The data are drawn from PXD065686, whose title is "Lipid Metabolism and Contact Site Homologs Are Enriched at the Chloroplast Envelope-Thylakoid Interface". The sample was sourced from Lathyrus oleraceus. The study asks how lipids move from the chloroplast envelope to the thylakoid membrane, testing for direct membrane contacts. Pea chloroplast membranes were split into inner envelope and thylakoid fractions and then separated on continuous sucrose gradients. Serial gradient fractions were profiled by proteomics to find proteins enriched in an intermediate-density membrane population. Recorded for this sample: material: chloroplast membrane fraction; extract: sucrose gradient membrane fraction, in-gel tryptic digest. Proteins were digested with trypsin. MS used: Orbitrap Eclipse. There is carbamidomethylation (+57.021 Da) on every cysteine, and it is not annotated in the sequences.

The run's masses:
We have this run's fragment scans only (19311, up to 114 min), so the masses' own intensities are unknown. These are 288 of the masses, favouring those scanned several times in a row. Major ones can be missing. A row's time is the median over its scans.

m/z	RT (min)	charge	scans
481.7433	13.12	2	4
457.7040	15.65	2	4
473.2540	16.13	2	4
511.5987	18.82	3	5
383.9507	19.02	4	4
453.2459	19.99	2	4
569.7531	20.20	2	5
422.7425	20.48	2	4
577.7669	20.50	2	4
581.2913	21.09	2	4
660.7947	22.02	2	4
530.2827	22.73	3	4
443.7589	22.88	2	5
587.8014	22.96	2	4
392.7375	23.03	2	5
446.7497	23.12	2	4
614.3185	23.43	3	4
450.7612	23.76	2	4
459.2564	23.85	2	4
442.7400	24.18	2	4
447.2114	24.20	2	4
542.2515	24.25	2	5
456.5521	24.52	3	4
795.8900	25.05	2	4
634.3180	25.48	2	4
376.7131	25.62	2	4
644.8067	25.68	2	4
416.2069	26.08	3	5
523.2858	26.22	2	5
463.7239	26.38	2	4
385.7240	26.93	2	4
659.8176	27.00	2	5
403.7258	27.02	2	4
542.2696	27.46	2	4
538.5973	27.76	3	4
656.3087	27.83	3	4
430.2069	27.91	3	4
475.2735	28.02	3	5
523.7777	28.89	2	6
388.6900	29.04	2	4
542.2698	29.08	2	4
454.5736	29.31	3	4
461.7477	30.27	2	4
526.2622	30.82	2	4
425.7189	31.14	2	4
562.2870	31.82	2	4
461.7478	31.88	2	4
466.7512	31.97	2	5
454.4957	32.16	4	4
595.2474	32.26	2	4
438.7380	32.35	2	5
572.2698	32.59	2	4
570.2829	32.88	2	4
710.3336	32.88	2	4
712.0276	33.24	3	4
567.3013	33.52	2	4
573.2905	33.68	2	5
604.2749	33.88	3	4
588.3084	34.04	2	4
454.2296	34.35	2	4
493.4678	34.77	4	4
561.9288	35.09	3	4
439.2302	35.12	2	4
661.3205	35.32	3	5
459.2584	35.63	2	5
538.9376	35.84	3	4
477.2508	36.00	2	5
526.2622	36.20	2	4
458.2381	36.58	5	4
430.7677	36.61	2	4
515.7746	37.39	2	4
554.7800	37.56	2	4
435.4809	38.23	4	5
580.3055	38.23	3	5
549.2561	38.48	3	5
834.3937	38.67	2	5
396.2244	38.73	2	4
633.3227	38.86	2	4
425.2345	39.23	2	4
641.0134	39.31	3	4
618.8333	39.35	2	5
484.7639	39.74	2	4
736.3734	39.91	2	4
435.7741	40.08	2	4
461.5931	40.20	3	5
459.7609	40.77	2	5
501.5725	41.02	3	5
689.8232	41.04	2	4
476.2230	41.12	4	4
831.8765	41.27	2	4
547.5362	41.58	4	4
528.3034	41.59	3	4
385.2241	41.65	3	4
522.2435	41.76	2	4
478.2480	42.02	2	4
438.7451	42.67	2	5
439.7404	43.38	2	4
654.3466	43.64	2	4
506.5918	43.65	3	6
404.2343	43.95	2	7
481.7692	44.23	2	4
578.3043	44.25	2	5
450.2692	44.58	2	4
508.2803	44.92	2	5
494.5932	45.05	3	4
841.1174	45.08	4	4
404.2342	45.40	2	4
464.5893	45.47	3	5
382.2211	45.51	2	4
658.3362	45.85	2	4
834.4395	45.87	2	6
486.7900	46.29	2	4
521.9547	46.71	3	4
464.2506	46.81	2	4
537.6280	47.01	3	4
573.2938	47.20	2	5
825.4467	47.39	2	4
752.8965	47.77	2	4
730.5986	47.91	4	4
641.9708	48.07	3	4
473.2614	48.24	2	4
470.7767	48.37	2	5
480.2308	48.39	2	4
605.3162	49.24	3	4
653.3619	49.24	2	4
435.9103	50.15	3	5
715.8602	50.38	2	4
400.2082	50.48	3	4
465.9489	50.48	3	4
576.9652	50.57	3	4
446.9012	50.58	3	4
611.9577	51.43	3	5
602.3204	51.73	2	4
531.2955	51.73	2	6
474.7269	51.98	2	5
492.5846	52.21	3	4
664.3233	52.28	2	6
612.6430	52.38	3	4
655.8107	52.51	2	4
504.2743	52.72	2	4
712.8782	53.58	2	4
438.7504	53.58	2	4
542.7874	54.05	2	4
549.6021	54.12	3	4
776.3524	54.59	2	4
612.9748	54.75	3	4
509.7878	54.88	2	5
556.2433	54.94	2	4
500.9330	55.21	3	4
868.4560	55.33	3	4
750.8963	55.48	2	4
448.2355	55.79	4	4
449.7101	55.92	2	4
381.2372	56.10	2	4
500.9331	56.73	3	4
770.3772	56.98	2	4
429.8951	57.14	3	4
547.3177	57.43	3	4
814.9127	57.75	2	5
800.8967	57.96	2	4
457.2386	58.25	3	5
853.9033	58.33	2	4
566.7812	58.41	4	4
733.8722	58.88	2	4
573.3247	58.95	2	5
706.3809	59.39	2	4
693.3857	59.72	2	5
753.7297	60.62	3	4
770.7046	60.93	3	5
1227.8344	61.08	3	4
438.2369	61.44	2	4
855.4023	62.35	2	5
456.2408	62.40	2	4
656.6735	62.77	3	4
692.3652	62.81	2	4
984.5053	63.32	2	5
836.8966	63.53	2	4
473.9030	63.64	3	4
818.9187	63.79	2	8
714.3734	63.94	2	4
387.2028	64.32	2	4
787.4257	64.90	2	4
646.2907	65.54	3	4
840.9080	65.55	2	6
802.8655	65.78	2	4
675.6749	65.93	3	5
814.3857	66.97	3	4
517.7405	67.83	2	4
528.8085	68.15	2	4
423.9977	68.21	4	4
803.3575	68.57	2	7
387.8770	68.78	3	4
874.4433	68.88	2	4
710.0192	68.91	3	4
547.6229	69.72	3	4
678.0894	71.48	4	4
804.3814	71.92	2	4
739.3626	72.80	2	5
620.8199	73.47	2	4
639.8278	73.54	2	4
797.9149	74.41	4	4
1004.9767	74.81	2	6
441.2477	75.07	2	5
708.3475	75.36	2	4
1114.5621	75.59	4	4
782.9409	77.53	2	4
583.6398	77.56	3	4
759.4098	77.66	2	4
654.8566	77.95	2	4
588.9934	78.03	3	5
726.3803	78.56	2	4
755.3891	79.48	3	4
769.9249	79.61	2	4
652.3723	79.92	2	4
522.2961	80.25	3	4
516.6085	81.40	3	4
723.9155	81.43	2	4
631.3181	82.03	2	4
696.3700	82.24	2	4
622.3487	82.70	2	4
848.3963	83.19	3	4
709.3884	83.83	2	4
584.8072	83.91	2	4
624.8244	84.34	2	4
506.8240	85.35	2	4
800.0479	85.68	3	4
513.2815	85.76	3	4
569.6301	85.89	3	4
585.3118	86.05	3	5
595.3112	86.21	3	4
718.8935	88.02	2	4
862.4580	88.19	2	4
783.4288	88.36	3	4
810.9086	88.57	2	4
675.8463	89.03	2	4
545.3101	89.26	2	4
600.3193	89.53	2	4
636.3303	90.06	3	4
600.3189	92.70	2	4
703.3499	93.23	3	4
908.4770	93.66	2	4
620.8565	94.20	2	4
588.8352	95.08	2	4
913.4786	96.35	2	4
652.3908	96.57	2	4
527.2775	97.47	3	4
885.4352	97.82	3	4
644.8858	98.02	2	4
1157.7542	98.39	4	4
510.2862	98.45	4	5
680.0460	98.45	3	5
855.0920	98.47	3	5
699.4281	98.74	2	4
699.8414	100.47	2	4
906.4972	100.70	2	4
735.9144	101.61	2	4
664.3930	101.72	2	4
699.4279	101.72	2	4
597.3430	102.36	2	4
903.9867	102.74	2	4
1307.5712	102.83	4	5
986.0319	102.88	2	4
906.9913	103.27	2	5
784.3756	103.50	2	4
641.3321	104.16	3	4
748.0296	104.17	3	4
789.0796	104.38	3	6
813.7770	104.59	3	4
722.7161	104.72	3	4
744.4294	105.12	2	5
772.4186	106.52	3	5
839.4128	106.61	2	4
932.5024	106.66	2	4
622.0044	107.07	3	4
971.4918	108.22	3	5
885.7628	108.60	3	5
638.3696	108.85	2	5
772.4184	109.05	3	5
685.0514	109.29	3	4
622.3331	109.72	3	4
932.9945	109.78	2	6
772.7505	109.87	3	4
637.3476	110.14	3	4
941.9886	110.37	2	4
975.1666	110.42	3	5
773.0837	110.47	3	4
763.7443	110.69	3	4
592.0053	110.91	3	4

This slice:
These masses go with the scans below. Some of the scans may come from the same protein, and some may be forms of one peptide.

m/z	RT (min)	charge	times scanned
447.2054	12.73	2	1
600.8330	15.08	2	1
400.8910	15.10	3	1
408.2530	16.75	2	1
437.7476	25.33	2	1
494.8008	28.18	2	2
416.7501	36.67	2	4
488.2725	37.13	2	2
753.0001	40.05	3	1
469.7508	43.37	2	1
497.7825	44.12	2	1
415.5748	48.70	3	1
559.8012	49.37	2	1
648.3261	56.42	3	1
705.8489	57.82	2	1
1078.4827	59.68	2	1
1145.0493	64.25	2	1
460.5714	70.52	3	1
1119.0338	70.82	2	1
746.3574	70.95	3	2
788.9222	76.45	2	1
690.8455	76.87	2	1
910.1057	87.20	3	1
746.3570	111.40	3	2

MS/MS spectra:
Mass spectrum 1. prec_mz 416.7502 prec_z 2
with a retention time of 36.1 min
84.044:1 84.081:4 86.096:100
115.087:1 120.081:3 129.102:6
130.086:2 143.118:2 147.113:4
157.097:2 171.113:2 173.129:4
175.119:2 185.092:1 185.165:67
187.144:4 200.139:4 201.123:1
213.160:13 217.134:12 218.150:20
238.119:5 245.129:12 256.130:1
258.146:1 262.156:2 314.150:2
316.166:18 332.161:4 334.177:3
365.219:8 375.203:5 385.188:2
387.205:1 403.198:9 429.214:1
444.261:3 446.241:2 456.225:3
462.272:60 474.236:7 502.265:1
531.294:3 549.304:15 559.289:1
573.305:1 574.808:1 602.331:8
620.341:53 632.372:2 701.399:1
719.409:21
Leading candidate: IVASPFAK [99%]
From: Dihydrolipoamide acetyltransferase component of pyruvate dehydrogenase complex (KIW84_065047, A0A9D5A927)
Labelled peaks: 84.081 K-NH3 immonium, 86.096 L/I immonium, 120.081 F immonium, 129.102 y1-H2O+, 130.086 y1-NH3+, 143.118 VA-CO internal, 147.113 y1+, 157.097 SP-CO internal, 171.113 VA internal, 185.092 SP internal, 185.165 a2+, 200.139 y2-H2O+, 201.123 y2-NH3+, 213.160 b2+, 217.134 PF-CO internal, 218.150 y2+, 238.119 ASP-H2O internal, 245.129 PF internal, 256.130 ASP internal, 258.146 VAS internal, 314.150 SPF-H2O internal, 316.166 PFA internal, 332.161 SPF internal, 365.219 y3+, 403.198 ASPF internal, 444.261 y4-H2O+, 462.272 y4+, 531.294 y5-H2O+, 549.304 y5+, 602.331 y6-H2O+, 620.341 y6+, 701.399 y7-H2O+, 719.409 y7+

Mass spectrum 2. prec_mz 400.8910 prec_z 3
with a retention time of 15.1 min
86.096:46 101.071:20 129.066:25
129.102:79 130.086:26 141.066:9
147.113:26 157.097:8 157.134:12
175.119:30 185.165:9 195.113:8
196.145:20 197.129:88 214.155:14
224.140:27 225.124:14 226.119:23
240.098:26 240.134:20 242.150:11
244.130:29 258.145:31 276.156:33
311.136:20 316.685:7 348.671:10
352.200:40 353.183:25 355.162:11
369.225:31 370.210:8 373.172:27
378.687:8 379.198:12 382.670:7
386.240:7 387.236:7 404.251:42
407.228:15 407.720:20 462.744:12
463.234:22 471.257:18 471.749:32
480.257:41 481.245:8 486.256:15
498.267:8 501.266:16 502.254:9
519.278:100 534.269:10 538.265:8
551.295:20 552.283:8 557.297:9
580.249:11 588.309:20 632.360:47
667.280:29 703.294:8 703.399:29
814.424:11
Leading candidate: QLQQAIDKEK [99%]
From: LETM1-like protein (KIW84_062264, A0A9D4W7Y5)
Labelled peaks: 86.096 L/I immonium, 101.071 a1+, 129.102 y1-H2O+, 130.086 y1-NH3+, 147.113 y1+, 214.155 a2+, 224.140 b2-H2O+, 225.124 b2-NH3+, 242.150 b2+, 244.130 DK internal, 258.145 y2-H2O+, 276.156 y2+, 316.685 y5++, 352.200 y6++, 353.183 b3-NH3+, 355.162 DKE-H2O internal, 370.210 b3+, 373.172 DKE internal, 386.240 y3-H2O+, 404.251 y3+, 407.228 y7-H2O++, 407.720 y7-NH3++, 471.257 y8-H2O++, 471.749 y8-NH3++, 480.257 y8++, 481.245 b4-NH3+, 486.256 IDKE internal, 498.267 b4+, 501.266 y4-H2O+, 502.254 y4-NH3+, 519.278 y4+, 551.295 b5-H2O+, 552.283 b5-NH3+, 632.360 y5+, 703.399 y6+, 814.424 y7-NH3+

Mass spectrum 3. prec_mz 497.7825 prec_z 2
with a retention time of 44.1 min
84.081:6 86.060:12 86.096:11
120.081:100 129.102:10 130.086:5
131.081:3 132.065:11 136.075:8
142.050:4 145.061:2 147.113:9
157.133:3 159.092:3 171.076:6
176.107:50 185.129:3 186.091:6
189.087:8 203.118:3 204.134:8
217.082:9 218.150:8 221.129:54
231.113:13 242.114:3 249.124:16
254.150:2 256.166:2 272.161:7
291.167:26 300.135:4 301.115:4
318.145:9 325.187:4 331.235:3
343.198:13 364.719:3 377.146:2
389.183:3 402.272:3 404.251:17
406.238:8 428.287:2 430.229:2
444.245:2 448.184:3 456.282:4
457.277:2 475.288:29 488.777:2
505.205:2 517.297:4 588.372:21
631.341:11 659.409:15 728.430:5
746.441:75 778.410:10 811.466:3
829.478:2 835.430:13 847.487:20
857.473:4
Leading candidate: FTSAIALSGK [99%]
From: LETM1-like protein (KIW84_062264, A0A9D4W7Y5)
Labelled peaks: 84.081 K-NH3 immonium, 86.096 L/I immonium, 120.081 F immonium, 129.102 y1-H2O+, 130.086 y1-NH3+, 145.061 SG internal, 147.113 y1+, 157.133 AI-CO internal, 171.076 TS-H2O internal, 185.129 AI internal, 189.087 TS internal, 204.134 y2+, 221.129 a2+, 231.113 b2-H2O+, 249.124 b2+, 254.150 SAI-H2O internal, 256.166 AIA internal, 272.161 SAI internal, 291.167 y3+, 318.145 b3-H2O+, 343.198 SAIA internal, 364.719 y8-H2O++, 389.183 b4-H2O+, 404.251 y4+, 457.277 y5-H2O+, 475.288 y5+, 488.777 p-H2O++, 588.372 y6+, 659.409 y7+, 728.430 y8-H2O+, 746.441 y8+, 829.478 y9-H2O+, 847.487 y9+

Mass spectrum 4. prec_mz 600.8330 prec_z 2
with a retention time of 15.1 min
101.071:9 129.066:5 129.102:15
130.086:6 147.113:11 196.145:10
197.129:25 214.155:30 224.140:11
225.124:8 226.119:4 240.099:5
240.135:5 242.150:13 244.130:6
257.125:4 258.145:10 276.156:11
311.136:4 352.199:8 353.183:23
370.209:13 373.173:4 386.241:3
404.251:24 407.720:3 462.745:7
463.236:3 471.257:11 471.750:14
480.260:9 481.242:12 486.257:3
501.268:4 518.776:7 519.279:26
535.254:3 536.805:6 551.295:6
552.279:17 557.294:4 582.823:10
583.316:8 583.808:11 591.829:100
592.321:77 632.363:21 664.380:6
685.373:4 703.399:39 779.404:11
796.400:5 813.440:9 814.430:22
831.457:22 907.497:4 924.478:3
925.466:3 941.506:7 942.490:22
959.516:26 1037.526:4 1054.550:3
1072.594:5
The same neutral mass as scan 2, at another charge and at about the same time. The peaks in common include scan 2's y1+, y2+, y3+, y4+, y5+, y6+, y6++ and y8++.
Leading candidate: QLQQAIDKEK [99%]
From: LETM1-like protein (KIW84_062264, A0A9D4W7Y5)
Labelled peaks: 101.071 a1+, 129.102 y1-H2O+, 130.086 y1-NH3+, 147.113 y1+, 214.155 a2+, 224.140 b2-H2O+, 225.124 b2-NH3+, 242.150 b2+, 244.130 DK internal, 257.125 QQ internal, 258.145 y2-H2O+, 276.156 y2+, 352.199 y6++, 353.183 b3-NH3+, 370.209 b3+, 373.173 DKE internal, 386.241 y3-H2O+, 404.251 y3+, 407.720 y7-NH3++, 471.257 y8-H2O++, 471.750 y8-NH3++, 480.260 y8++, 481.242 b4-NH3+, 486.257 IDKE internal, 501.268 y4-H2O+, 518.776 b9-H2O++, 519.279 y4+, 536.805 y9++, 551.295 b5-H2O+, 552.279 b5-NH3+, 591.829 p-H2O++, 592.321 p-NH3++, 632.363 y5+, 664.380 b6-H2O+, 703.399 y6+, 779.404 b7-H2O+, 813.440 y7-H2O+, 814.430 y7-NH3+, 831.457 y7+, 907.497 b8-H2O+, 941.506 y8-H2O+, 942.490 y8-NH3+, 959.516 y8+, 1037.526 b9-NH3+, 1054.550 b9+, 1072.594 y9+

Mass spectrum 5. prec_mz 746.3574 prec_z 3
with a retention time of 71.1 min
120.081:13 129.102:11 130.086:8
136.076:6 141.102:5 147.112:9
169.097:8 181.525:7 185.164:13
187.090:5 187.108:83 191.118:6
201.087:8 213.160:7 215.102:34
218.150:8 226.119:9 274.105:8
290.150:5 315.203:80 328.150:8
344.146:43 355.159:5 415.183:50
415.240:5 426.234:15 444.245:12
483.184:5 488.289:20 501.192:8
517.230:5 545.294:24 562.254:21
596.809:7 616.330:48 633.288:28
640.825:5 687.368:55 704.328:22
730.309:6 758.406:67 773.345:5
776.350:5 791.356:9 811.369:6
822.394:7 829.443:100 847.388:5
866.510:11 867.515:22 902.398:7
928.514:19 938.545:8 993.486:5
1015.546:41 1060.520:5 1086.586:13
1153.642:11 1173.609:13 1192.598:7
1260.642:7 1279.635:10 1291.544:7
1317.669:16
Leading candidate: DVEAFAASEGSSASVAAAATEPAK [99%]
From: Dihydrolipoamide acetyltransferase component of pyruvate dehydrogenase complex (KIW84_065047, A0A9D5A927)
Labelled peaks: 120.081 F immonium, 129.102 y1-H2O+, 130.086 y1-NH3+, 141.102 PA-CO internal, 147.112 y1+, 169.097 PA internal, 187.108 a2+, 201.087 EA internal, 215.102 b2+, 218.150 y2+, 274.105 SEG internal, 290.150 AFA internal, 315.203 y3+, 328.150 TEP internal, 344.146 b3+, 415.183 b4+, 426.234 y4-H2O+, 444.245 y4+, 545.294 y5+, 562.254 b5+, 616.330 y6+, 633.288 b6+, 687.368 y7+, 704.328 b7+, 758.406 y8+, 773.345 b8-H2O+, 791.356 b8+, 829.443 y9+, 902.398 b9-H2O+, 928.514 y10+, 1015.546 y11+, 1086.586 y12+, 1173.609 y13+, 1260.642 y14+, 1291.544 b14-H2O+, 1317.669 y15+

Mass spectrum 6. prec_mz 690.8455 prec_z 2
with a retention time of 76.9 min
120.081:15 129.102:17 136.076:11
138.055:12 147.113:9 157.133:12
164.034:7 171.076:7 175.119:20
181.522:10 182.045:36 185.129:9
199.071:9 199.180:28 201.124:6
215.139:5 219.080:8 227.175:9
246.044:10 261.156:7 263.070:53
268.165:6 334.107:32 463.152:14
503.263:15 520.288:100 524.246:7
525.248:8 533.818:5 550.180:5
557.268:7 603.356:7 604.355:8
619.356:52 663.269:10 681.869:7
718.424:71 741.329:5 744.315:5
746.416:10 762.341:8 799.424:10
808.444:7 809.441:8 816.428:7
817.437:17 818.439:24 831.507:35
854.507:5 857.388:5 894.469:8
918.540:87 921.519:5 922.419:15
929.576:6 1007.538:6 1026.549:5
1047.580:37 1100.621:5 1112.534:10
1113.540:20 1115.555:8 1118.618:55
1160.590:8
Leading candidate: N[Deamidated]M[Oxidation]AESLVVPTFR [99%]
From: Dihydrolipoamide acetyltransferase component of pyruvate dehydrogenase complex (KIW84_065047, A0A9D5A927)
Labelled peaks: 120.081 F immonium, 175.119 y1+, 199.071 b2-CH4SO+, 201.124 SL internal, 219.080 M[Oxidation]A internal, 246.044 b2-NH3+, 263.070 b2+, 334.107 b3+, 463.152 b4+, 503.263 y4-NH3+, 520.288 y4+, 550.180 b5+, 619.356 y5+, 663.269 b6+, 718.424 y6+, 762.341 b7+, 831.507 y7+, 918.540 y8+, 1047.580 y9+, 1118.618 y10+

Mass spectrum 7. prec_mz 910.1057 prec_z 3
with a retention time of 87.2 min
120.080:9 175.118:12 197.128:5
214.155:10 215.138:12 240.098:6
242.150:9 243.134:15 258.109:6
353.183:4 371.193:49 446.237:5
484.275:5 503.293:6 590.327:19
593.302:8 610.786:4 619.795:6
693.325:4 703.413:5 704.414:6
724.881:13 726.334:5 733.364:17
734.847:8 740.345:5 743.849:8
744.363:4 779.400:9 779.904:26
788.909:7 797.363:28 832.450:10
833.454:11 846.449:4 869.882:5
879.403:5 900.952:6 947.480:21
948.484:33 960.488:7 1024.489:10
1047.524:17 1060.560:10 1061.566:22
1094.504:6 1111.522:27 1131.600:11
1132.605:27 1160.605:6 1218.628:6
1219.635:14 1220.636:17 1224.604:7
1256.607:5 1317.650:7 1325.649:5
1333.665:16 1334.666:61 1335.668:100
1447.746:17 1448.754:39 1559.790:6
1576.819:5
Leading candidate: QLQPHEYTTGTFTLSNLGM[Oxidation]FGVDR [99%]
From: Dihydrolipoamide acetyltransferase component of pyruvate dehydrogenase complex (KIW84_065047, A0A9D5A927)
Labelled peaks: 120.080 F immonium, 175.118 y1+, 214.155 a2+, 242.150 b2+, 353.183 b3-NH3+, 446.237 y4+, 593.302 y5+, 619.795 b11-H2O++, 693.325 b12-H2O++, 733.364 b6+, 740.345 y6+, 743.849 b13-H2O++, 797.363 y7+, 846.449 y8-CH4SO+, 879.403 b7-NH3+, 960.488 y9-CH4SO+, 1024.489 y9+, 1047.524 y10-CH4SO+, 1094.504 y10-NH3+, 1111.522 y10+, 1160.605 y11-CH4SO+, 1224.604 y11+, 1325.649 y12+

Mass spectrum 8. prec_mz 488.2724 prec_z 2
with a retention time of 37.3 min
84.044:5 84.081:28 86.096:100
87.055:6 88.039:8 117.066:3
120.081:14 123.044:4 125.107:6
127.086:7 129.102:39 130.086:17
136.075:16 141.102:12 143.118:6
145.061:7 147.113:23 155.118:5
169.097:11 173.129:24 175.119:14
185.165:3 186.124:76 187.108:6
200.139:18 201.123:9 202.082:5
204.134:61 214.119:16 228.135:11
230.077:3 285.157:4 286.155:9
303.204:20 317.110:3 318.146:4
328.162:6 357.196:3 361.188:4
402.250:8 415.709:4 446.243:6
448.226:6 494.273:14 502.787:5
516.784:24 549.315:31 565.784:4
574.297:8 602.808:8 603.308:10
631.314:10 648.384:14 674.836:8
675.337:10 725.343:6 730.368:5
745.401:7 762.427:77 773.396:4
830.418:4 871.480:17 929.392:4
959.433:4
Leading candidate: NVNVFVQR [99%]
From: LETM1-like protein (KIW84_062264, A0A9D4W7Y5)
Labelled peaks: 84.044 Q-NH3 immonium, 87.055 a1+, 120.081 F immonium, 175.119 y1+, 186.124 a2+, 214.119 b2+, 286.155 y2-NH3+, 328.162 b3+, 361.188 NVF internal, 402.250 y3+, 549.315 y4+, 574.297 b5+, 648.384 y5+, 745.401 y6-NH3+, 762.427 y6+

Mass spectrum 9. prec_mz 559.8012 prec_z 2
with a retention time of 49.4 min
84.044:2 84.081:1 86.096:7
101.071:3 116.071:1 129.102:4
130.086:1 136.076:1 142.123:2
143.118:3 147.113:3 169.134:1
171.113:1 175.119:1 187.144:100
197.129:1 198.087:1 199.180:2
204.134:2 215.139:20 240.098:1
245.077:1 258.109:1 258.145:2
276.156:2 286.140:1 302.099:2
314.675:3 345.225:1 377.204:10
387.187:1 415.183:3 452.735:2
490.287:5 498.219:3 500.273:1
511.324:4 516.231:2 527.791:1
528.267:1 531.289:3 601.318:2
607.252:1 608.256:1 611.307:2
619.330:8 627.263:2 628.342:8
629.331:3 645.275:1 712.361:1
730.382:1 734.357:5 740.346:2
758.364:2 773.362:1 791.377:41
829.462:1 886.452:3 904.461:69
Leading candidate: TIIGDELTEK [99%]
From: LETM1-like protein (KIW84_062264, A0A9D4W7Y5)
Labelled peaks: 84.044 E-H2O immonium, 84.081 K-NH3 immonium, 86.096 L/I immonium, 129.102 y1-H2O+, 130.086 y1-NH3+, 143.118 IG-CO internal, 147.113 y1+, 171.113 IG internal, 187.144 a2+, 197.129 b2-H2O+, 215.139 b2+, 245.077 DE internal, 258.145 y2-H2O+, 276.156 y2+, 286.140 IGD internal, 302.099 GDE internal, 377.204 y3+, 387.187 y7-H2O++, 415.183 IGDE internal, 452.735 y8++, 490.287 y4+, 500.273 b5+, 601.318 y5-H2O+, 611.307 b6-H2O+, 619.330 y5+, 734.357 y6+, 773.362 y7-H2O+, 791.377 y7+, 886.452 y8-H2O+, 904.461 y8+

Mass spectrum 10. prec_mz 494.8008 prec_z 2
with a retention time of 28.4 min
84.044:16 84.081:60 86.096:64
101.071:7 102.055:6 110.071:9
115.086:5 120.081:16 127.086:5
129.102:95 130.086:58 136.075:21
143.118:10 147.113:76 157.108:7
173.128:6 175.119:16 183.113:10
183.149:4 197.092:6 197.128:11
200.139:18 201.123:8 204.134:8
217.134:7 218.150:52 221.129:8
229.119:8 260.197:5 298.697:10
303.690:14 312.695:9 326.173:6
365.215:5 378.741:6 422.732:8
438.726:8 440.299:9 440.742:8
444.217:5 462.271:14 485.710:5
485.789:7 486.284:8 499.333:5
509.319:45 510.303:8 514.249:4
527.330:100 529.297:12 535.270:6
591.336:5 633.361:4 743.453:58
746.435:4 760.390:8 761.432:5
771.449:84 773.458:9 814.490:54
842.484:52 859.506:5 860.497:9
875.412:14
Compared with scan 1, the neutral mass is about 156.10 Da heavier. The peaks in common include scan 1's y1+, y2+, y3+ and y4+.
Leading candidate: RIVASPFAK [99%]
From: Dihydrolipoamide acetyltransferase component of pyruvate dehydrogenase complex (KIW84_065047, A0A9D5A927)
Labelled peaks: 84.081 K-NH3 immonium, 86.096 L/I immonium, 120.081 F immonium, 129.102 y1-H2O+, 130.086 y1-NH3+, 147.113 y1+, 200.139 y2-H2O+, 201.123 y2-NH3+, 218.150 y2+, 303.690 b6-H2O++, 312.695 b6++, 365.215 y3+, 440.299 b4+, 462.271 y4+, 486.284 p-NH3++, 499.333 a5+, 509.319 b5-H2O+, 510.303 b5-NH3+, 527.330 b5+, 743.453 a7+, 771.449 b7+, 814.490 a8+, 842.484 b8+

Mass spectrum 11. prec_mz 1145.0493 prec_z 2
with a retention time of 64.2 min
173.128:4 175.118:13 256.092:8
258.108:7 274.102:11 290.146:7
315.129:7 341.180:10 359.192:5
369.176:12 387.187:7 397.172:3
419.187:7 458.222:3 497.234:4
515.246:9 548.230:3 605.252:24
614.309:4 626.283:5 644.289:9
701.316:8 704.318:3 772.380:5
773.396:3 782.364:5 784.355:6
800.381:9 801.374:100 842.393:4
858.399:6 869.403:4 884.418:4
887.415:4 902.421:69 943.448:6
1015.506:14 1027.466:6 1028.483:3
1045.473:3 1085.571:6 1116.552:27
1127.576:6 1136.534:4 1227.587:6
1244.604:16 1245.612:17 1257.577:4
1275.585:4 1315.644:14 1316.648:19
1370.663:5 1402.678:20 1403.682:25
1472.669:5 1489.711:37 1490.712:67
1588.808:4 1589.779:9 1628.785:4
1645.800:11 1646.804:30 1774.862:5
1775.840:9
Leading candidate: ADSLQEGVSSAQTITPVGEEDR [99%]
From: LETM1-like protein (KIW84_062264, A0A9D4W7Y5)
Labelled peaks: 175.118 y1+, 256.092 b3-H2O+, 258.108 QE internal, 274.102 b3+, 290.146 y2+, 315.129 QEG internal, 359.192 a4+, 369.176 b4-H2O+, 387.187 b4+, 419.187 y3+, 458.222 SLQE internal, 497.234 b5-H2O+, 515.246 b5+, 548.230 y4+, 605.252 y5+, 626.283 b6-H2O+, 644.289 b6+, 701.316 b7+, 704.318 y6+, 772.380 a8+, 782.364 b8-H2O+, 800.381 b8+, 801.374 y7+, 869.403 b9-H2O+, 884.418 y8-H2O+, 887.415 b9+, 902.421 y8+, 943.448 y18-NH3++, 1015.506 y9+, 1027.466 b11-H2O+, 1045.473 b11+, 1116.552 y10+, 1136.534 p-NH3++, 1227.587 y11-NH3+, 1244.604 y11+, 1245.612 y11+ 13C, 1315.644 y12+, 1316.648 y12+ 13C, 1402.678 y13+, 1403.682 y13+ 13C, 1489.711 y14+, 1628.785 y16-NH3+, 1645.800 y16+

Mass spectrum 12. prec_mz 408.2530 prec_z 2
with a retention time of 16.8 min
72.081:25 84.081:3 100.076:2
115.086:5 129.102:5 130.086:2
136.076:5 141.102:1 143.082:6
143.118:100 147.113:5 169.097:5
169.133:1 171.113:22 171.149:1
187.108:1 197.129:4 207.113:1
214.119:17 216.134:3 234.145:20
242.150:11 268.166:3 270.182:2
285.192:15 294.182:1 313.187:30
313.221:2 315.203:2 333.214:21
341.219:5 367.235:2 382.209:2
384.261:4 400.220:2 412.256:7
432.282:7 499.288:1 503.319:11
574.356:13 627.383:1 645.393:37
Leading candidate: AVAAAVVSK [99%]
From: Dihydrolipoamide acetyltransferase component of pyruvate dehydrogenase complex (KIW84_065047, A0A9D5A927)
Labelled peaks: 72.081 V immonium, 84.081 K-NH3 immonium, 115.086 AA-CO internal, 129.102 y1-H2O+, 130.086 y1-NH3+, 143.082 AA internal, 143.118 a2+, 147.113 y1+, 169.097 VS-H2O internal, 171.113 b2+, 187.108 VS internal, 214.119 AAA internal, 216.134 y2-H2O+, 234.145 y2+, 242.150 b3+, 270.182 AVV internal, 285.192 a4+, 313.187 b4+, 315.203 y3-H2O+, 333.214 y3+, 341.219 AAVV internal, 432.282 y4+, 503.319 y5+, 574.356 y6+, 627.383 y7-H2O+, 645.393 y7+

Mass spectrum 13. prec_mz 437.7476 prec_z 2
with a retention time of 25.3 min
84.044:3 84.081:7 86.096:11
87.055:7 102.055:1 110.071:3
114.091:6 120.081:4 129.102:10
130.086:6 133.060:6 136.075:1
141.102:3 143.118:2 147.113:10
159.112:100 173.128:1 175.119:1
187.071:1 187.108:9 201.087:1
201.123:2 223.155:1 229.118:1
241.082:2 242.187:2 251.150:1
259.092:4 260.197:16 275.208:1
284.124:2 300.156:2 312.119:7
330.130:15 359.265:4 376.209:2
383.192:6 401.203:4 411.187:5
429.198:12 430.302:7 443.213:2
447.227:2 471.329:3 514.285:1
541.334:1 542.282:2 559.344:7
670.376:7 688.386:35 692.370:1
Leading candidate: SVEEAVIK [99%]
From: LETM1-like protein (KIW84_062264, A0A9D4W7Y5)
Labelled peaks: 84.044 E-H2O immonium, 84.081 K-NH3 immonium, 86.096 L/I immonium, 102.055 E immonium, 129.102 y1-H2O+, 130.086 y1-NH3+, 147.113 y1+, 159.112 a2+, 187.108 b2+, 201.087 EA internal, 201.123 VE-CO internal, 229.118 VE internal, 241.082 EE-H2O internal, 242.187 y2-H2O+, 259.092 EE internal, 260.197 y2+, 300.156 EAV internal, 312.119 EEA-H2O internal, 330.130 EEA internal, 359.265 y3+, 429.198 VEEA internal, 430.302 y4+, 541.334 y5-H2O+, 559.344 y5+, 670.376 y6-H2O+, 688.386 y6+

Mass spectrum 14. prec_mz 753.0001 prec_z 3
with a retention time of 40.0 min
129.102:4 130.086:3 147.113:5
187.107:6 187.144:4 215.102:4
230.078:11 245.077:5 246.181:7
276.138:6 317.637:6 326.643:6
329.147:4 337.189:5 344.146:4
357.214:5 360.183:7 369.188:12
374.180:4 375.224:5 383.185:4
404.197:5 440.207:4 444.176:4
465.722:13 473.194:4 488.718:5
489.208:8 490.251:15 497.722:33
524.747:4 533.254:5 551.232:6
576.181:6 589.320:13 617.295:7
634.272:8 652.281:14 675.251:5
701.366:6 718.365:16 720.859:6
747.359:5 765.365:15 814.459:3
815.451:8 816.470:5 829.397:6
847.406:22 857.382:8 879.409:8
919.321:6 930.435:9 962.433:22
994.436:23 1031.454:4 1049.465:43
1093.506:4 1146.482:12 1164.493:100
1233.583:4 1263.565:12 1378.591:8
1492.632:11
Leading candidate: M[Oxidation]KQM[Oxidation]TINDVDSDEEVDEVK [99%]
From: LETM1-like protein (KIW84_062264, A0A9D4W7Y5)
Labelled peaks: 129.102 y1-H2O+, 130.086 y1-NH3+, 147.113 y1+, 187.107 DV-CO internal, 215.102 DV internal, 230.078 ND internal, 245.077 DE internal, 246.181 y2+, 276.138 b2+, 317.637 b5-H2O++, 326.643 b5++, 329.147 NDV internal, 344.146 EVD internal, 357.214 y3-H2O+, 374.180 b6-H2O++, 375.224 y3+, 383.185 b6++, 404.197 b3+, 440.207 b7++, 444.176 NDVD internal, 488.718 b8-H2O++, 489.208 b8-NH3++, 490.251 y4+, 497.722 b8++, 551.232 b4+, 589.320 y5+, 634.272 b5-H2O+, 652.281 b5+, 701.366 b6-CH4SO+, 718.365 y6+, 747.359 b6-H2O+, 765.365 b6+, 829.397 y7-H2O+, 847.406 y7+, 879.409 b7+, 930.435 b8-CH4SO+, 962.433 y8+, 994.436 b8+, 1031.454 y9-H2O+, 1049.465 y9+, 1093.506 b9+, 1146.482 y10-H2O+, 1164.493 y10+, 1263.565 y11+, 1378.591 y12+, 1492.632 y13+

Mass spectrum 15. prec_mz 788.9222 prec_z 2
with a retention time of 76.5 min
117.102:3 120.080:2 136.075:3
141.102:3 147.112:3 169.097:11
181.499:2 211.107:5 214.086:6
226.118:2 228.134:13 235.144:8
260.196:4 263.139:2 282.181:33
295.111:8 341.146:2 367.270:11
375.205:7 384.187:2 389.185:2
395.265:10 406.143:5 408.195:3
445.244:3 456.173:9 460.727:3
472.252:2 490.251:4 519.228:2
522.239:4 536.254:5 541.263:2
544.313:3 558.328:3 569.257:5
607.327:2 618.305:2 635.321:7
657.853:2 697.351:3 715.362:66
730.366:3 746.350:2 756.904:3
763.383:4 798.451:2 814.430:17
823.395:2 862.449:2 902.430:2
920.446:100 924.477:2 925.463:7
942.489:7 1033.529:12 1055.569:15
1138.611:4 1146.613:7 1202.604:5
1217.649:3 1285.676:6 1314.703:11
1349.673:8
Leading candidate: YVPALIPSTYAPER [99%]
From: LETM1-like protein (KIW84_062264, A0A9D4W7Y5)
Labelled peaks: 136.075 Y immonium, 235.144 a2+, 263.139 b2+, 282.181 PAL internal, 384.187 y3-NH3+, 395.265 PALI internal, 460.727 y8++, 472.252 y4+, 544.313 b5+, 657.853 y12++, 823.395 y7+, 902.430 y8-H2O+, 920.446 y8+, 1033.529 y9+, 1146.613 y10+, 1217.649 y11+, 1314.703 y12+
Apparently also in the isolation window: VQFM[Oxidation]LQVPQDDIK, charge 2, m/z 788.91; its peaks: 147.112 y1+, 228.134 b2+, 260.196 y2+, 375.205 b3+, 490.251 y4+, 522.239 b4+, 618.305 y5+, 635.321 b5+, 715.362 y6+, 763.383 b6+, 814.430 y7+, 862.449 b7+, 942.489 y8+, 1055.569 y9+, 1202.604 y10+, 1349.673 y11+

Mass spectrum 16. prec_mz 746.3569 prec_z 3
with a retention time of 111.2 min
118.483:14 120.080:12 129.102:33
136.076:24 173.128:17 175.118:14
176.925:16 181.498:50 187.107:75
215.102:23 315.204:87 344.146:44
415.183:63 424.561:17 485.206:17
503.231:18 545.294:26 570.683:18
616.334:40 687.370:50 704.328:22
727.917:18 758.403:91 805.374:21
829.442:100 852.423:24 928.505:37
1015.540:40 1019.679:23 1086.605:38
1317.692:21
Same precursor as scan 5, but 40 min later. Recurring here: that scan's y3+, y5+, y6+, y7+, y8+, y9+, y10+ and y11+.
Leading candidate: DVEAFAASEGSSASVAAAATEPAK [99%]
From: Dihydrolipoamide acetyltransferase component of pyruvate dehydrogenase complex (KIW84_065047, A0A9D5A927)
Labelled peaks: 120.080 F immonium, 129.102 y1-H2O+, 187.107 a2+, 215.102 b2+, 315.204 y3+, 344.146 b3+, 415.183 b4+, 545.294 y5+, 616.334 y6+, 687.370 y7+, 704.328 b7+, 758.403 y8+, 829.442 y9+, 928.505 y10+, 1015.540 y11+

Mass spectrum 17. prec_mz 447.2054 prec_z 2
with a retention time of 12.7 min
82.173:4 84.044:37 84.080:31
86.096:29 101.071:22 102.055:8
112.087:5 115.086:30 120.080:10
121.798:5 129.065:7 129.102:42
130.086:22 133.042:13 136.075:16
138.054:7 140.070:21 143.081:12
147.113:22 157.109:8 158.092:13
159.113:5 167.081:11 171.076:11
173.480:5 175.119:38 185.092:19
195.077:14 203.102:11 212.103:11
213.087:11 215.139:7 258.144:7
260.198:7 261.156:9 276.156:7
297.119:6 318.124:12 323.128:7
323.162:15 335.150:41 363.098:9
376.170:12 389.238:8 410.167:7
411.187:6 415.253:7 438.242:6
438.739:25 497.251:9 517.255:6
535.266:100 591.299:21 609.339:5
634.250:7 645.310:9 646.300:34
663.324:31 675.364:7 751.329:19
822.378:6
Leading candidate: AACSDLEK [99%]
From: LETM1-like protein (KIW84_062264, A0A9D4W7Y5)
Labelled peaks: 84.044 E-H2O immonium, 84.080 K-NH3 immonium, 86.096 L/I immonium, 102.055 E immonium, 115.086 a2+, 129.102 y1-H2O+, 130.086 y1-NH3+, 133.042 C(cam) immonium, 143.081 b2+, 147.113 y1+, 258.144 y2-H2O+, 276.156 y2+, 363.098 CSD internal, 376.170 y6++, 389.238 y3+, 591.299 y5+, 751.329 y6+

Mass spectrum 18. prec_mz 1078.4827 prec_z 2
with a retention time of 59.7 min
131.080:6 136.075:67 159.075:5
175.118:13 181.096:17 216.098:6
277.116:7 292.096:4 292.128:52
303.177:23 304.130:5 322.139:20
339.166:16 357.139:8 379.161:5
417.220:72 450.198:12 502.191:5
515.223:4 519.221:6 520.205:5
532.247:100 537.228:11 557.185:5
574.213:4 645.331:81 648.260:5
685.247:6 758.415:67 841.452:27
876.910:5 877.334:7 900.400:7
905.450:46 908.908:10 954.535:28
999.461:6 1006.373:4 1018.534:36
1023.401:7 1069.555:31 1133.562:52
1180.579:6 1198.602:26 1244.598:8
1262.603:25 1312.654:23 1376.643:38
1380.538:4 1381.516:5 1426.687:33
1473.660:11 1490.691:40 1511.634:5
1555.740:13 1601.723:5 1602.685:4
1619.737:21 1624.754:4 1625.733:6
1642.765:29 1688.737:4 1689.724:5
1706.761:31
Leading candidate: SAYQSENNEDLM[Oxidation]IIDNGAR [99%]
From: LETM1-like protein (KIW84_062264, A0A9D4W7Y5)
Labelled peaks: 131.080 a2+, 136.075 Y immonium, 159.075 b2+, 175.118 y1+, 216.098 QS internal, 292.128 YQ internal, 303.177 y3+, 304.130 b3-H2O+, 322.139 b3+, 379.161 YQS internal, 417.220 y4+, 450.198 b4+, 515.223 y5-NH3+, 519.221 b5-H2O+, 520.205 b5-NH3+, 532.247 y5+, 537.228 b5+, 645.331 y6+, 648.260 b6-H2O+, 758.415 y7+, 841.452 y8-CH4SO+, 877.334 b8-NH3+, 905.450 y8+, 908.908 y16-H2O++, 954.535 y9-CH4SO+, 1006.373 b9-NH3+, 1018.534 y9+, 1023.401 b9+, 1133.562 y10+, 1198.602 y11-CH4SO+, 1244.598 y11-H2O+, 1262.603 y11+, 1312.654 y12-CH4SO+, 1376.643 y12+, 1380.538 b12-H2O+, 1381.516 b12-NH3+, 1426.687 y13-CH4SO+, 1473.660 y13-NH3+, 1490.691 y13+, 1511.634 b13+, 1555.740 y14-CH4SO+, 1601.723 y14-H2O+, 1619.737 y14+, 1642.765 y15-CH4SO+, 1689.724 y15-NH3+, 1706.761 y15+

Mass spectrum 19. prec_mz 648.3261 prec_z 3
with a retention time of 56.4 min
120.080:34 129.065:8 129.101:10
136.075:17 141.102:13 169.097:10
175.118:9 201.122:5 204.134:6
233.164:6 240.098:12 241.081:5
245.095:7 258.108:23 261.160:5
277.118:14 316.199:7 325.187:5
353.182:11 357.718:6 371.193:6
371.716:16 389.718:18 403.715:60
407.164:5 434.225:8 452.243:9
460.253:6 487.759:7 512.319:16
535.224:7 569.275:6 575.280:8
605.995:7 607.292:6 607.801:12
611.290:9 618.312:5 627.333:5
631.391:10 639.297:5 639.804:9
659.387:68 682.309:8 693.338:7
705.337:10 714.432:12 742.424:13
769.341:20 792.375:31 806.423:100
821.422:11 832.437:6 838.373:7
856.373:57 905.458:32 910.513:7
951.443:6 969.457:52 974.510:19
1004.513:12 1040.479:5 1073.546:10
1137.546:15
Leading candidate: IREIFM[Oxidation]PALSSTM[Oxidation]TEGK [99%]
From: Dihydrolipoamide acetyltransferase component of pyruvate dehydrogenase complex (KIW84_065047, A0A9D5A927)
Labelled peaks: 120.080 F immonium, 129.101 y1-H2O+, 141.102 PA-CO internal, 169.097 PA internal, 201.122 LS internal, 204.134 y2+, 233.164 IF-CO internal, 245.095 M[Oxidation]P internal, 261.160 IF internal, 403.715 b6++, 434.225 y4+, 452.243 b7++, 487.759 b8++, 512.319 b4+, 569.275 y11++, 618.312 y6-CH4SO+, 631.391 a5+, 659.387 b5+, 682.309 y6+, 705.337 y7-CH4SO+, 742.424 b6-CH4SO+, 769.341 y7+, 792.375 y8-CH4SO+, 806.423 b6+, 856.373 y8+, 905.458 y9-CH4SO+, 910.513 b8-CH4SO+, 951.443 y9-H2O+, 969.457 y9+, 974.510 b8+, 1073.546 y11-CH4SO+, 1137.546 y11+

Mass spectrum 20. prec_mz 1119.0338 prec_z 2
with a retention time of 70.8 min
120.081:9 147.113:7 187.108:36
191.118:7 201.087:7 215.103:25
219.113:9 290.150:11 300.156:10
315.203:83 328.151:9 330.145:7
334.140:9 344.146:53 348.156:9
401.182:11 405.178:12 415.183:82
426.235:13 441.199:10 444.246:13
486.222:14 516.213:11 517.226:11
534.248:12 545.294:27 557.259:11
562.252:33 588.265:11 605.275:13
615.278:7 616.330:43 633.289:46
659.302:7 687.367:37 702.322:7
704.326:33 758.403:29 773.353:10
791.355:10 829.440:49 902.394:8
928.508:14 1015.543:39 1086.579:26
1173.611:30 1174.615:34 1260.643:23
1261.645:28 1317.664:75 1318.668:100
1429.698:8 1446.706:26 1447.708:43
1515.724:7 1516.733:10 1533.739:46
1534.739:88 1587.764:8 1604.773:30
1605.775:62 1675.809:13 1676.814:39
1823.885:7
The same neutral mass as scan 5, in a different charge state and at about the same time. Recurring here: that scan's y8+, y9+, y10+, y11+, y12+, y13+, y14+ and y15+.
Leading candidate: DVEAFAASEGSSASVAAAATEPAK [99%]
From: Dihydrolipoamide acetyltransferase component of pyruvate dehydrogenase complex (KIW84_065047, A0A9D5A927)
Labelled peaks: 120.081 F immonium, 147.113 y1+, 187.108 a2+, 191.118 AF-CO internal, 201.087 EA internal, 215.103 b2+, 219.113 AF internal, 290.150 AFA internal, 300.156 VEA internal, 315.203 y3+, 328.151 TEP internal, 330.145 EAF-H2O internal, 344.146 b3+, 348.156 EAF internal, 415.183 b4+, 426.235 y4-H2O+, 444.246 y4+, 545.294 y5+, 562.252 b5+, 615.278 b6-H2O+, 616.330 y6+, 633.289 b6+, 687.367 y7+, 704.326 b7+, 758.403 y8+, 773.353 b8-H2O+, 791.355 b8+, 829.440 y9+, 902.394 b9-H2O+, 928.508 y10+, 1015.543 y11+, 1086.579 y12+, 1173.611 y13+, 1174.615 y13+ 13C, 1260.643 y14+, 1261.645 y14+ 13C, 1317.664 y15+, 1318.668 y15+ 13C, 1446.706 y16+, 1447.708 y16+ 13C, 1515.724 y17-H2O+, 1516.733 y17-H2O+ 13C, 1533.739 y17+, 1604.773 y18+, 1675.809 y19+

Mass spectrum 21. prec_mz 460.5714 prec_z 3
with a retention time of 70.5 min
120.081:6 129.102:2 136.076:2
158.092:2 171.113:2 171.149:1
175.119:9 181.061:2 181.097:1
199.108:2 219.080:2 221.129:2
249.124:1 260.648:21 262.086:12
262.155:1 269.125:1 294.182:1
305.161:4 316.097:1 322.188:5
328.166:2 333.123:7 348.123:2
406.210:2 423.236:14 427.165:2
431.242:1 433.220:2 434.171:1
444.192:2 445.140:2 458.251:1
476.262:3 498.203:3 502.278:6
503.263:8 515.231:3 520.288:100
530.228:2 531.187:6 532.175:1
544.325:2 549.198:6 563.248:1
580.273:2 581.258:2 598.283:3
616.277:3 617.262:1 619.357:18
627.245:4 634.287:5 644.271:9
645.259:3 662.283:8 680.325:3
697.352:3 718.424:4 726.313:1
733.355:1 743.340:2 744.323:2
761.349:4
Relative to scan 6, the neutral mass is about 0.98 Da lighter. Recurring here: scan 6's y1+, y4+, y5+ and y6+. Shifted by that mass: scan 6's b2+ to 262.086, b3+ to 333.123, b5+ to 549.198, b6+ to 662.283, b7+ to 761.349.
Leading candidate: NM[Oxidation]AESLVVPTFR [99%]
From: Dihydrolipoamide acetyltransferase component of pyruvate dehydrogenase complex (KIW84_065047, A0A9D5A927)
Labelled peaks: 120.081 F immonium, 158.092 y1-NH3+, 171.113 PT-CO internal, 175.119 y1+, 181.097 PT-H2O internal, 199.108 PT internal, 219.080 M[Oxidation]A internal, 221.129 TF-CO internal, 249.124 TF internal, 260.648 y4++, 262.086 b2+, 269.125 b3-CH4SO+, 305.161 y2-NH3+, 316.097 b3-NH3+, 322.188 y2+, 333.123 b3+, 348.123 M[Oxidation]AE internal, 406.210 y3-NH3+, 423.236 y3+, 445.140 b4-NH3+, 502.278 y4-H2O+, 503.263 y4-NH3+, 520.288 y4+, 531.187 b5-H2O+, 532.175 b5-NH3+, 549.198 b5+, 598.283 b6-CH4SO+, 619.357 y5+, 634.287 a6+, 644.271 b6-H2O+, 645.259 b6-NH3+, 662.283 b6+, 697.352 b7-CH4SO+, 718.424 y6+, 733.355 a7+, 743.340 b7-H2O+, 744.323 b7-NH3+, 761.349 b7+

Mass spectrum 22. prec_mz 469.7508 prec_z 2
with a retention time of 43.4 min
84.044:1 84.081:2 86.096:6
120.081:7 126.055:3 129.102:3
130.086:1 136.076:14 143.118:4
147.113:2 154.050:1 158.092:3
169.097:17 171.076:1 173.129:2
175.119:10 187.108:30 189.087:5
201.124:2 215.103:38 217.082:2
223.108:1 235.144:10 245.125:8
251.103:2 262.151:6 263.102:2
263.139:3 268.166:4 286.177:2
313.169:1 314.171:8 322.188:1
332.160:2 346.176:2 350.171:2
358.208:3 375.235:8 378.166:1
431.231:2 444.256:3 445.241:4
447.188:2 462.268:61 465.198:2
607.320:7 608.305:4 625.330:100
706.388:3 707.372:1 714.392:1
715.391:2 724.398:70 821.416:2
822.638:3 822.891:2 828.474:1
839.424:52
Leading candidate: VDVYSLSR [99%]
From: Dihydrolipoamide acetyltransferase component of pyruvate dehydrogenase complex (KIW84_065047, A0A9D5A927)
Labelled peaks: 86.096 L/I immonium, 136.076 Y immonium, 158.092 y1-NH3+, 173.129 SL-CO internal, 175.119 y1+, 187.108 a2+, 201.124 SL internal, 215.103 b2+, 223.108 YS-CO internal, 235.144 VY-CO internal, 245.125 y2-NH3+, 251.103 YS internal, 262.151 y2+, 263.139 VY internal, 286.177 a3+, 313.169 y5++, 314.171 b3+, 332.160 VYS-H2O internal, 350.171 VYS internal, 358.208 y3-NH3+, 375.235 y3+, 378.166 DVY internal, 444.256 y4-H2O+, 445.241 y4-NH3+, 462.268 y4+, 465.198 DVYS internal, 607.320 y5-H2O+, 608.305 y5-NH3+, 625.330 y5+, 706.388 y6-H2O+, 707.372 y6-NH3+, 724.398 y6+, 821.416 y7-H2O+, 839.424 y7+

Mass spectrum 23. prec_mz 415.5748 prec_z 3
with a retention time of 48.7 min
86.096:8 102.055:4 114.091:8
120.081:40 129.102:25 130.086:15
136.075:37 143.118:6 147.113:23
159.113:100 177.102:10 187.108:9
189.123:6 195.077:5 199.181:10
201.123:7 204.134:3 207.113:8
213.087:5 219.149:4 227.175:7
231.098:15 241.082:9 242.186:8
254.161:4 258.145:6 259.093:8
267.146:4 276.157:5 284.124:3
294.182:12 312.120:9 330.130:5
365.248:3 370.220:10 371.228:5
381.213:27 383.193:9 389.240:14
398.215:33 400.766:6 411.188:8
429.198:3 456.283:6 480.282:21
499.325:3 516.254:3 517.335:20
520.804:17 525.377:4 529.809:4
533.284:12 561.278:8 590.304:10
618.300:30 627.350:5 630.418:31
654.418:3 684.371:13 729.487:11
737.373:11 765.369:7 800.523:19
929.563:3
Relative to scan 13, the neutral mass is about 370.22 Da heavier. Shared peaks include that scan's b2+ and y1+. Shifted by that mass: scan 13's y2+ to 630.418 (y5+ here), y3+ to 729.487 (y6+ here), y4+ to 800.523 (y7+ here), y5+ to 929.563 (y8+ here).
Leading candidate: SVEEAVIKLEK [99%]
From: LETM1-like protein (KIW84_062264, A0A9D4W7Y5)
Labelled peaks: 86.096 L/I immonium, 102.055 E immonium, 129.102 y1-H2O+, 130.086 y1-NH3+, 147.113 y1+, 159.113 a2+, 187.108 b2+, 258.145 y2-H2O+, 276.157 y2+, 312.120 EEA-H2O internal, 330.130 EEA internal, 365.248 y6++, 371.228 y3-H2O+, 389.240 y3+, 400.766 y7++, 429.198 VEEA internal, 456.283 y8-H2O++, 499.325 y4-H2O+, 517.335 y4+, 520.804 y9-H2O++, 529.809 y9++, 630.418 y5+, 729.487 y6+, 800.523 y7+, 929.563 y8+
Apparently also in the isolation window: RPSGYGFVSFK, charge 3, m/z 415.55; its peaks: 254.161 b2+, 294.182 y2+, 381.213 y3+, 398.215 b4+, 480.282 y4+, 561.278 b5+, 618.300 b6+, 627.350 y5+, 684.371 y6+, 765.369 b7+

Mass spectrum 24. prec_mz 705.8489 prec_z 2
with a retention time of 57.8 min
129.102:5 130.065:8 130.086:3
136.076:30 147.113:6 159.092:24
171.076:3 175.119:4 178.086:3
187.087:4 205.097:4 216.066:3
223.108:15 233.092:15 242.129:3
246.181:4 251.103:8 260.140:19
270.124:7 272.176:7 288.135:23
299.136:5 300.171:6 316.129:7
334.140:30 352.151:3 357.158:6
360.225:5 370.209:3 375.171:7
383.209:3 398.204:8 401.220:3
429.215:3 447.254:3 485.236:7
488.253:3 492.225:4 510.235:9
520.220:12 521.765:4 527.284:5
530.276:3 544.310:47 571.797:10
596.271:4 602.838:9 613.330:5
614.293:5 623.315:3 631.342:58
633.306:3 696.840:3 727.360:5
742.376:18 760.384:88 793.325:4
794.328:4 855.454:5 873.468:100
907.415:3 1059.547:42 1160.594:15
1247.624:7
Leading candidate: YSTWLESPSNVK [99%]
From: LETM1-like protein (KIW84_062264, A0A9D4W7Y5)
Labelled peaks: 129.102 y1-H2O+, 130.086 y1-NH3+, 136.076 Y immonium, 147.113 y1+, 159.092 W immonium, 223.108 a2+, 233.092 b2-H2O+, 246.181 y2+, 251.103 b2+, 260.140 TW-CO internal, 270.124 TW-H2O internal, 272.176 WL-CO internal, 288.135 TW internal, 299.136 PSN internal, 300.171 WL internal, 334.140 b3-H2O+, 352.151 b3+, 360.225 y3+, 383.209 TWL-H2O internal, 398.204 PSNV internal, 401.220 TWL internal, 429.215 WLE internal, 447.254 y4+, 488.253 STWL internal, 520.220 b4-H2O+, 521.765 y9-NH3++, 527.284 y5-NH3+, 530.276 y9++, 544.310 y5+, 571.797 y10-H2O++, 613.330 y6-H2O+, 631.342 y6+, 633.306 b5-H2O+, 696.840 p-H2O++, 742.376 y7-H2O+, 760.384 y7+, 855.454 y8-H2O+, 873.468 y8+, 1059.547 y9+, 1160.594 y10+, 1247.624 y11+

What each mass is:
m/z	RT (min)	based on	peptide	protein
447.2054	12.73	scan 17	AACSDLEK	LETM1-like protein (A0A9D4W7Y5)
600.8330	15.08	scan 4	QLQQAIDKEK	LETM1-like protein (A0A9D4W7Y5)
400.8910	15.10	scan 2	QLQQAIDKEK	LETM1-like protein (A0A9D4W7Y5)
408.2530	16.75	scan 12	AVAAAVVSK	Dihydrolipoamide acetyltransferase component of pyruvate dehydrogenase complex (A0A9D5A927)
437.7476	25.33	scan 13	SVEEAVIK	LETM1-like protein (A0A9D4W7Y5)
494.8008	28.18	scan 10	RIVASPFAK	Dihydrolipoamide acetyltransferase component of pyruvate dehydrogenase complex (A0A9D5A927)
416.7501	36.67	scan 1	IVASPFAK	Dihydrolipoamide acetyltransferase component of pyruvate dehydrogenase complex (A0A9D5A927)
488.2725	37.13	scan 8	NVNVFVQR	LETM1-like protein (A0A9D4W7Y5)
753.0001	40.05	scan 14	M[Oxidation]KQM[Oxidation]TINDVDSDEEVDEVK	LETM1-like protein (A0A9D4W7Y5)
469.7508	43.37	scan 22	VDVYSLSR	Dihydrolipoamide acetyltransferase component of pyruvate dehydrogenase complex (A0A9D5A927)
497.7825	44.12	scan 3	FTSAIALSGK	LETM1-like protein (A0A9D4W7Y5)
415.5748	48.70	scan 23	SVEEAVIKLEK	LETM1-like protein (A0A9D4W7Y5)
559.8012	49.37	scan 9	TIIGDELTEK	LETM1-like protein (A0A9D4W7Y5)
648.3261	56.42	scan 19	IREIFM[Oxidation]PALSSTM[Oxidation]TEGK	Dihydrolipoamide acetyltransferase component of pyruvate dehydrogenase complex (A0A9D5A927)
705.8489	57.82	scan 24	YSTWLESPSNVK	LETM1-like protein (A0A9D4W7Y5)
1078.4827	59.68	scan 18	SAYQSENNEDLM[Oxidation]IIDNGAR	LETM1-like protein (A0A9D4W7Y5)
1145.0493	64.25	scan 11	ADSLQEGVSSAQTITPVGEEDR	LETM1-like protein (A0A9D4W7Y5)
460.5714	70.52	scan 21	NM[Oxidation]AESLVVPTFR	Dihydrolipoamide acetyltransferase component of pyruvate dehydrogenase complex (A0A9D5A927)
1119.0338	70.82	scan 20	DVEAFAASEGSSASVAAAATEPAK	Dihydrolipoamide acetyltransferase component of pyruvate dehydrogenase complex (A0A9D5A927)
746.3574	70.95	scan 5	DVEAFAASEGSSASVAAAATEPAK	Dihydrolipoamide acetyltransferase component of pyruvate dehydrogenase complex (A0A9D5A927)
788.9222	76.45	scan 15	YVPALIPSTYAPER	LETM1-like protein (A0A9D4W7Y5)
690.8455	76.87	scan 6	N[Deamidated]M[Oxidation]AESLVVPTFR	Dihydrolipoamide acetyltransferase component of pyruvate dehydrogenase complex (A0A9D5A927)
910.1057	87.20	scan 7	QLQPHEYTTGTFTLSNLGM[Oxidation]FGVDR	Dihydrolipoamide acetyltransferase component of pyruvate dehydrogenase complex (A0A9D5A927)
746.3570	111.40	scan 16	DVEAFAASEGSSASVAAAATEPAK	Dihydrolipoamide acetyltransferase component of pyruvate dehydrogenase complex (A0A9D5A927)

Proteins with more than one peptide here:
- Scans 1, 5, 6, 7, 10, 12, 16, 19, 20, 21 and 22: 8 peptides of Dihydrolipoamide acetyltransferase component of pyruvate dehydrogenase complex (KIW84_065047, A0A9D5A927). These scans cover residues 39-55, 162-170, 179-187, 213-236, 260-271, 352-359 and 372-395 of its 466 residues.
- Scans 2, 3, 4, 8, 9, 11, 13, 14, 15, 17, 18, 23 and 24: 12 peptides of LETM1-like protein (KIW84_062264, A0A9D4W7Y5). These scans cover residues 197-204, 254-263, 368-377, 507-518, 576-586, 605-612, 631-652, 741-759, 814-823, 864-877 and 887-905 of its 905 residues.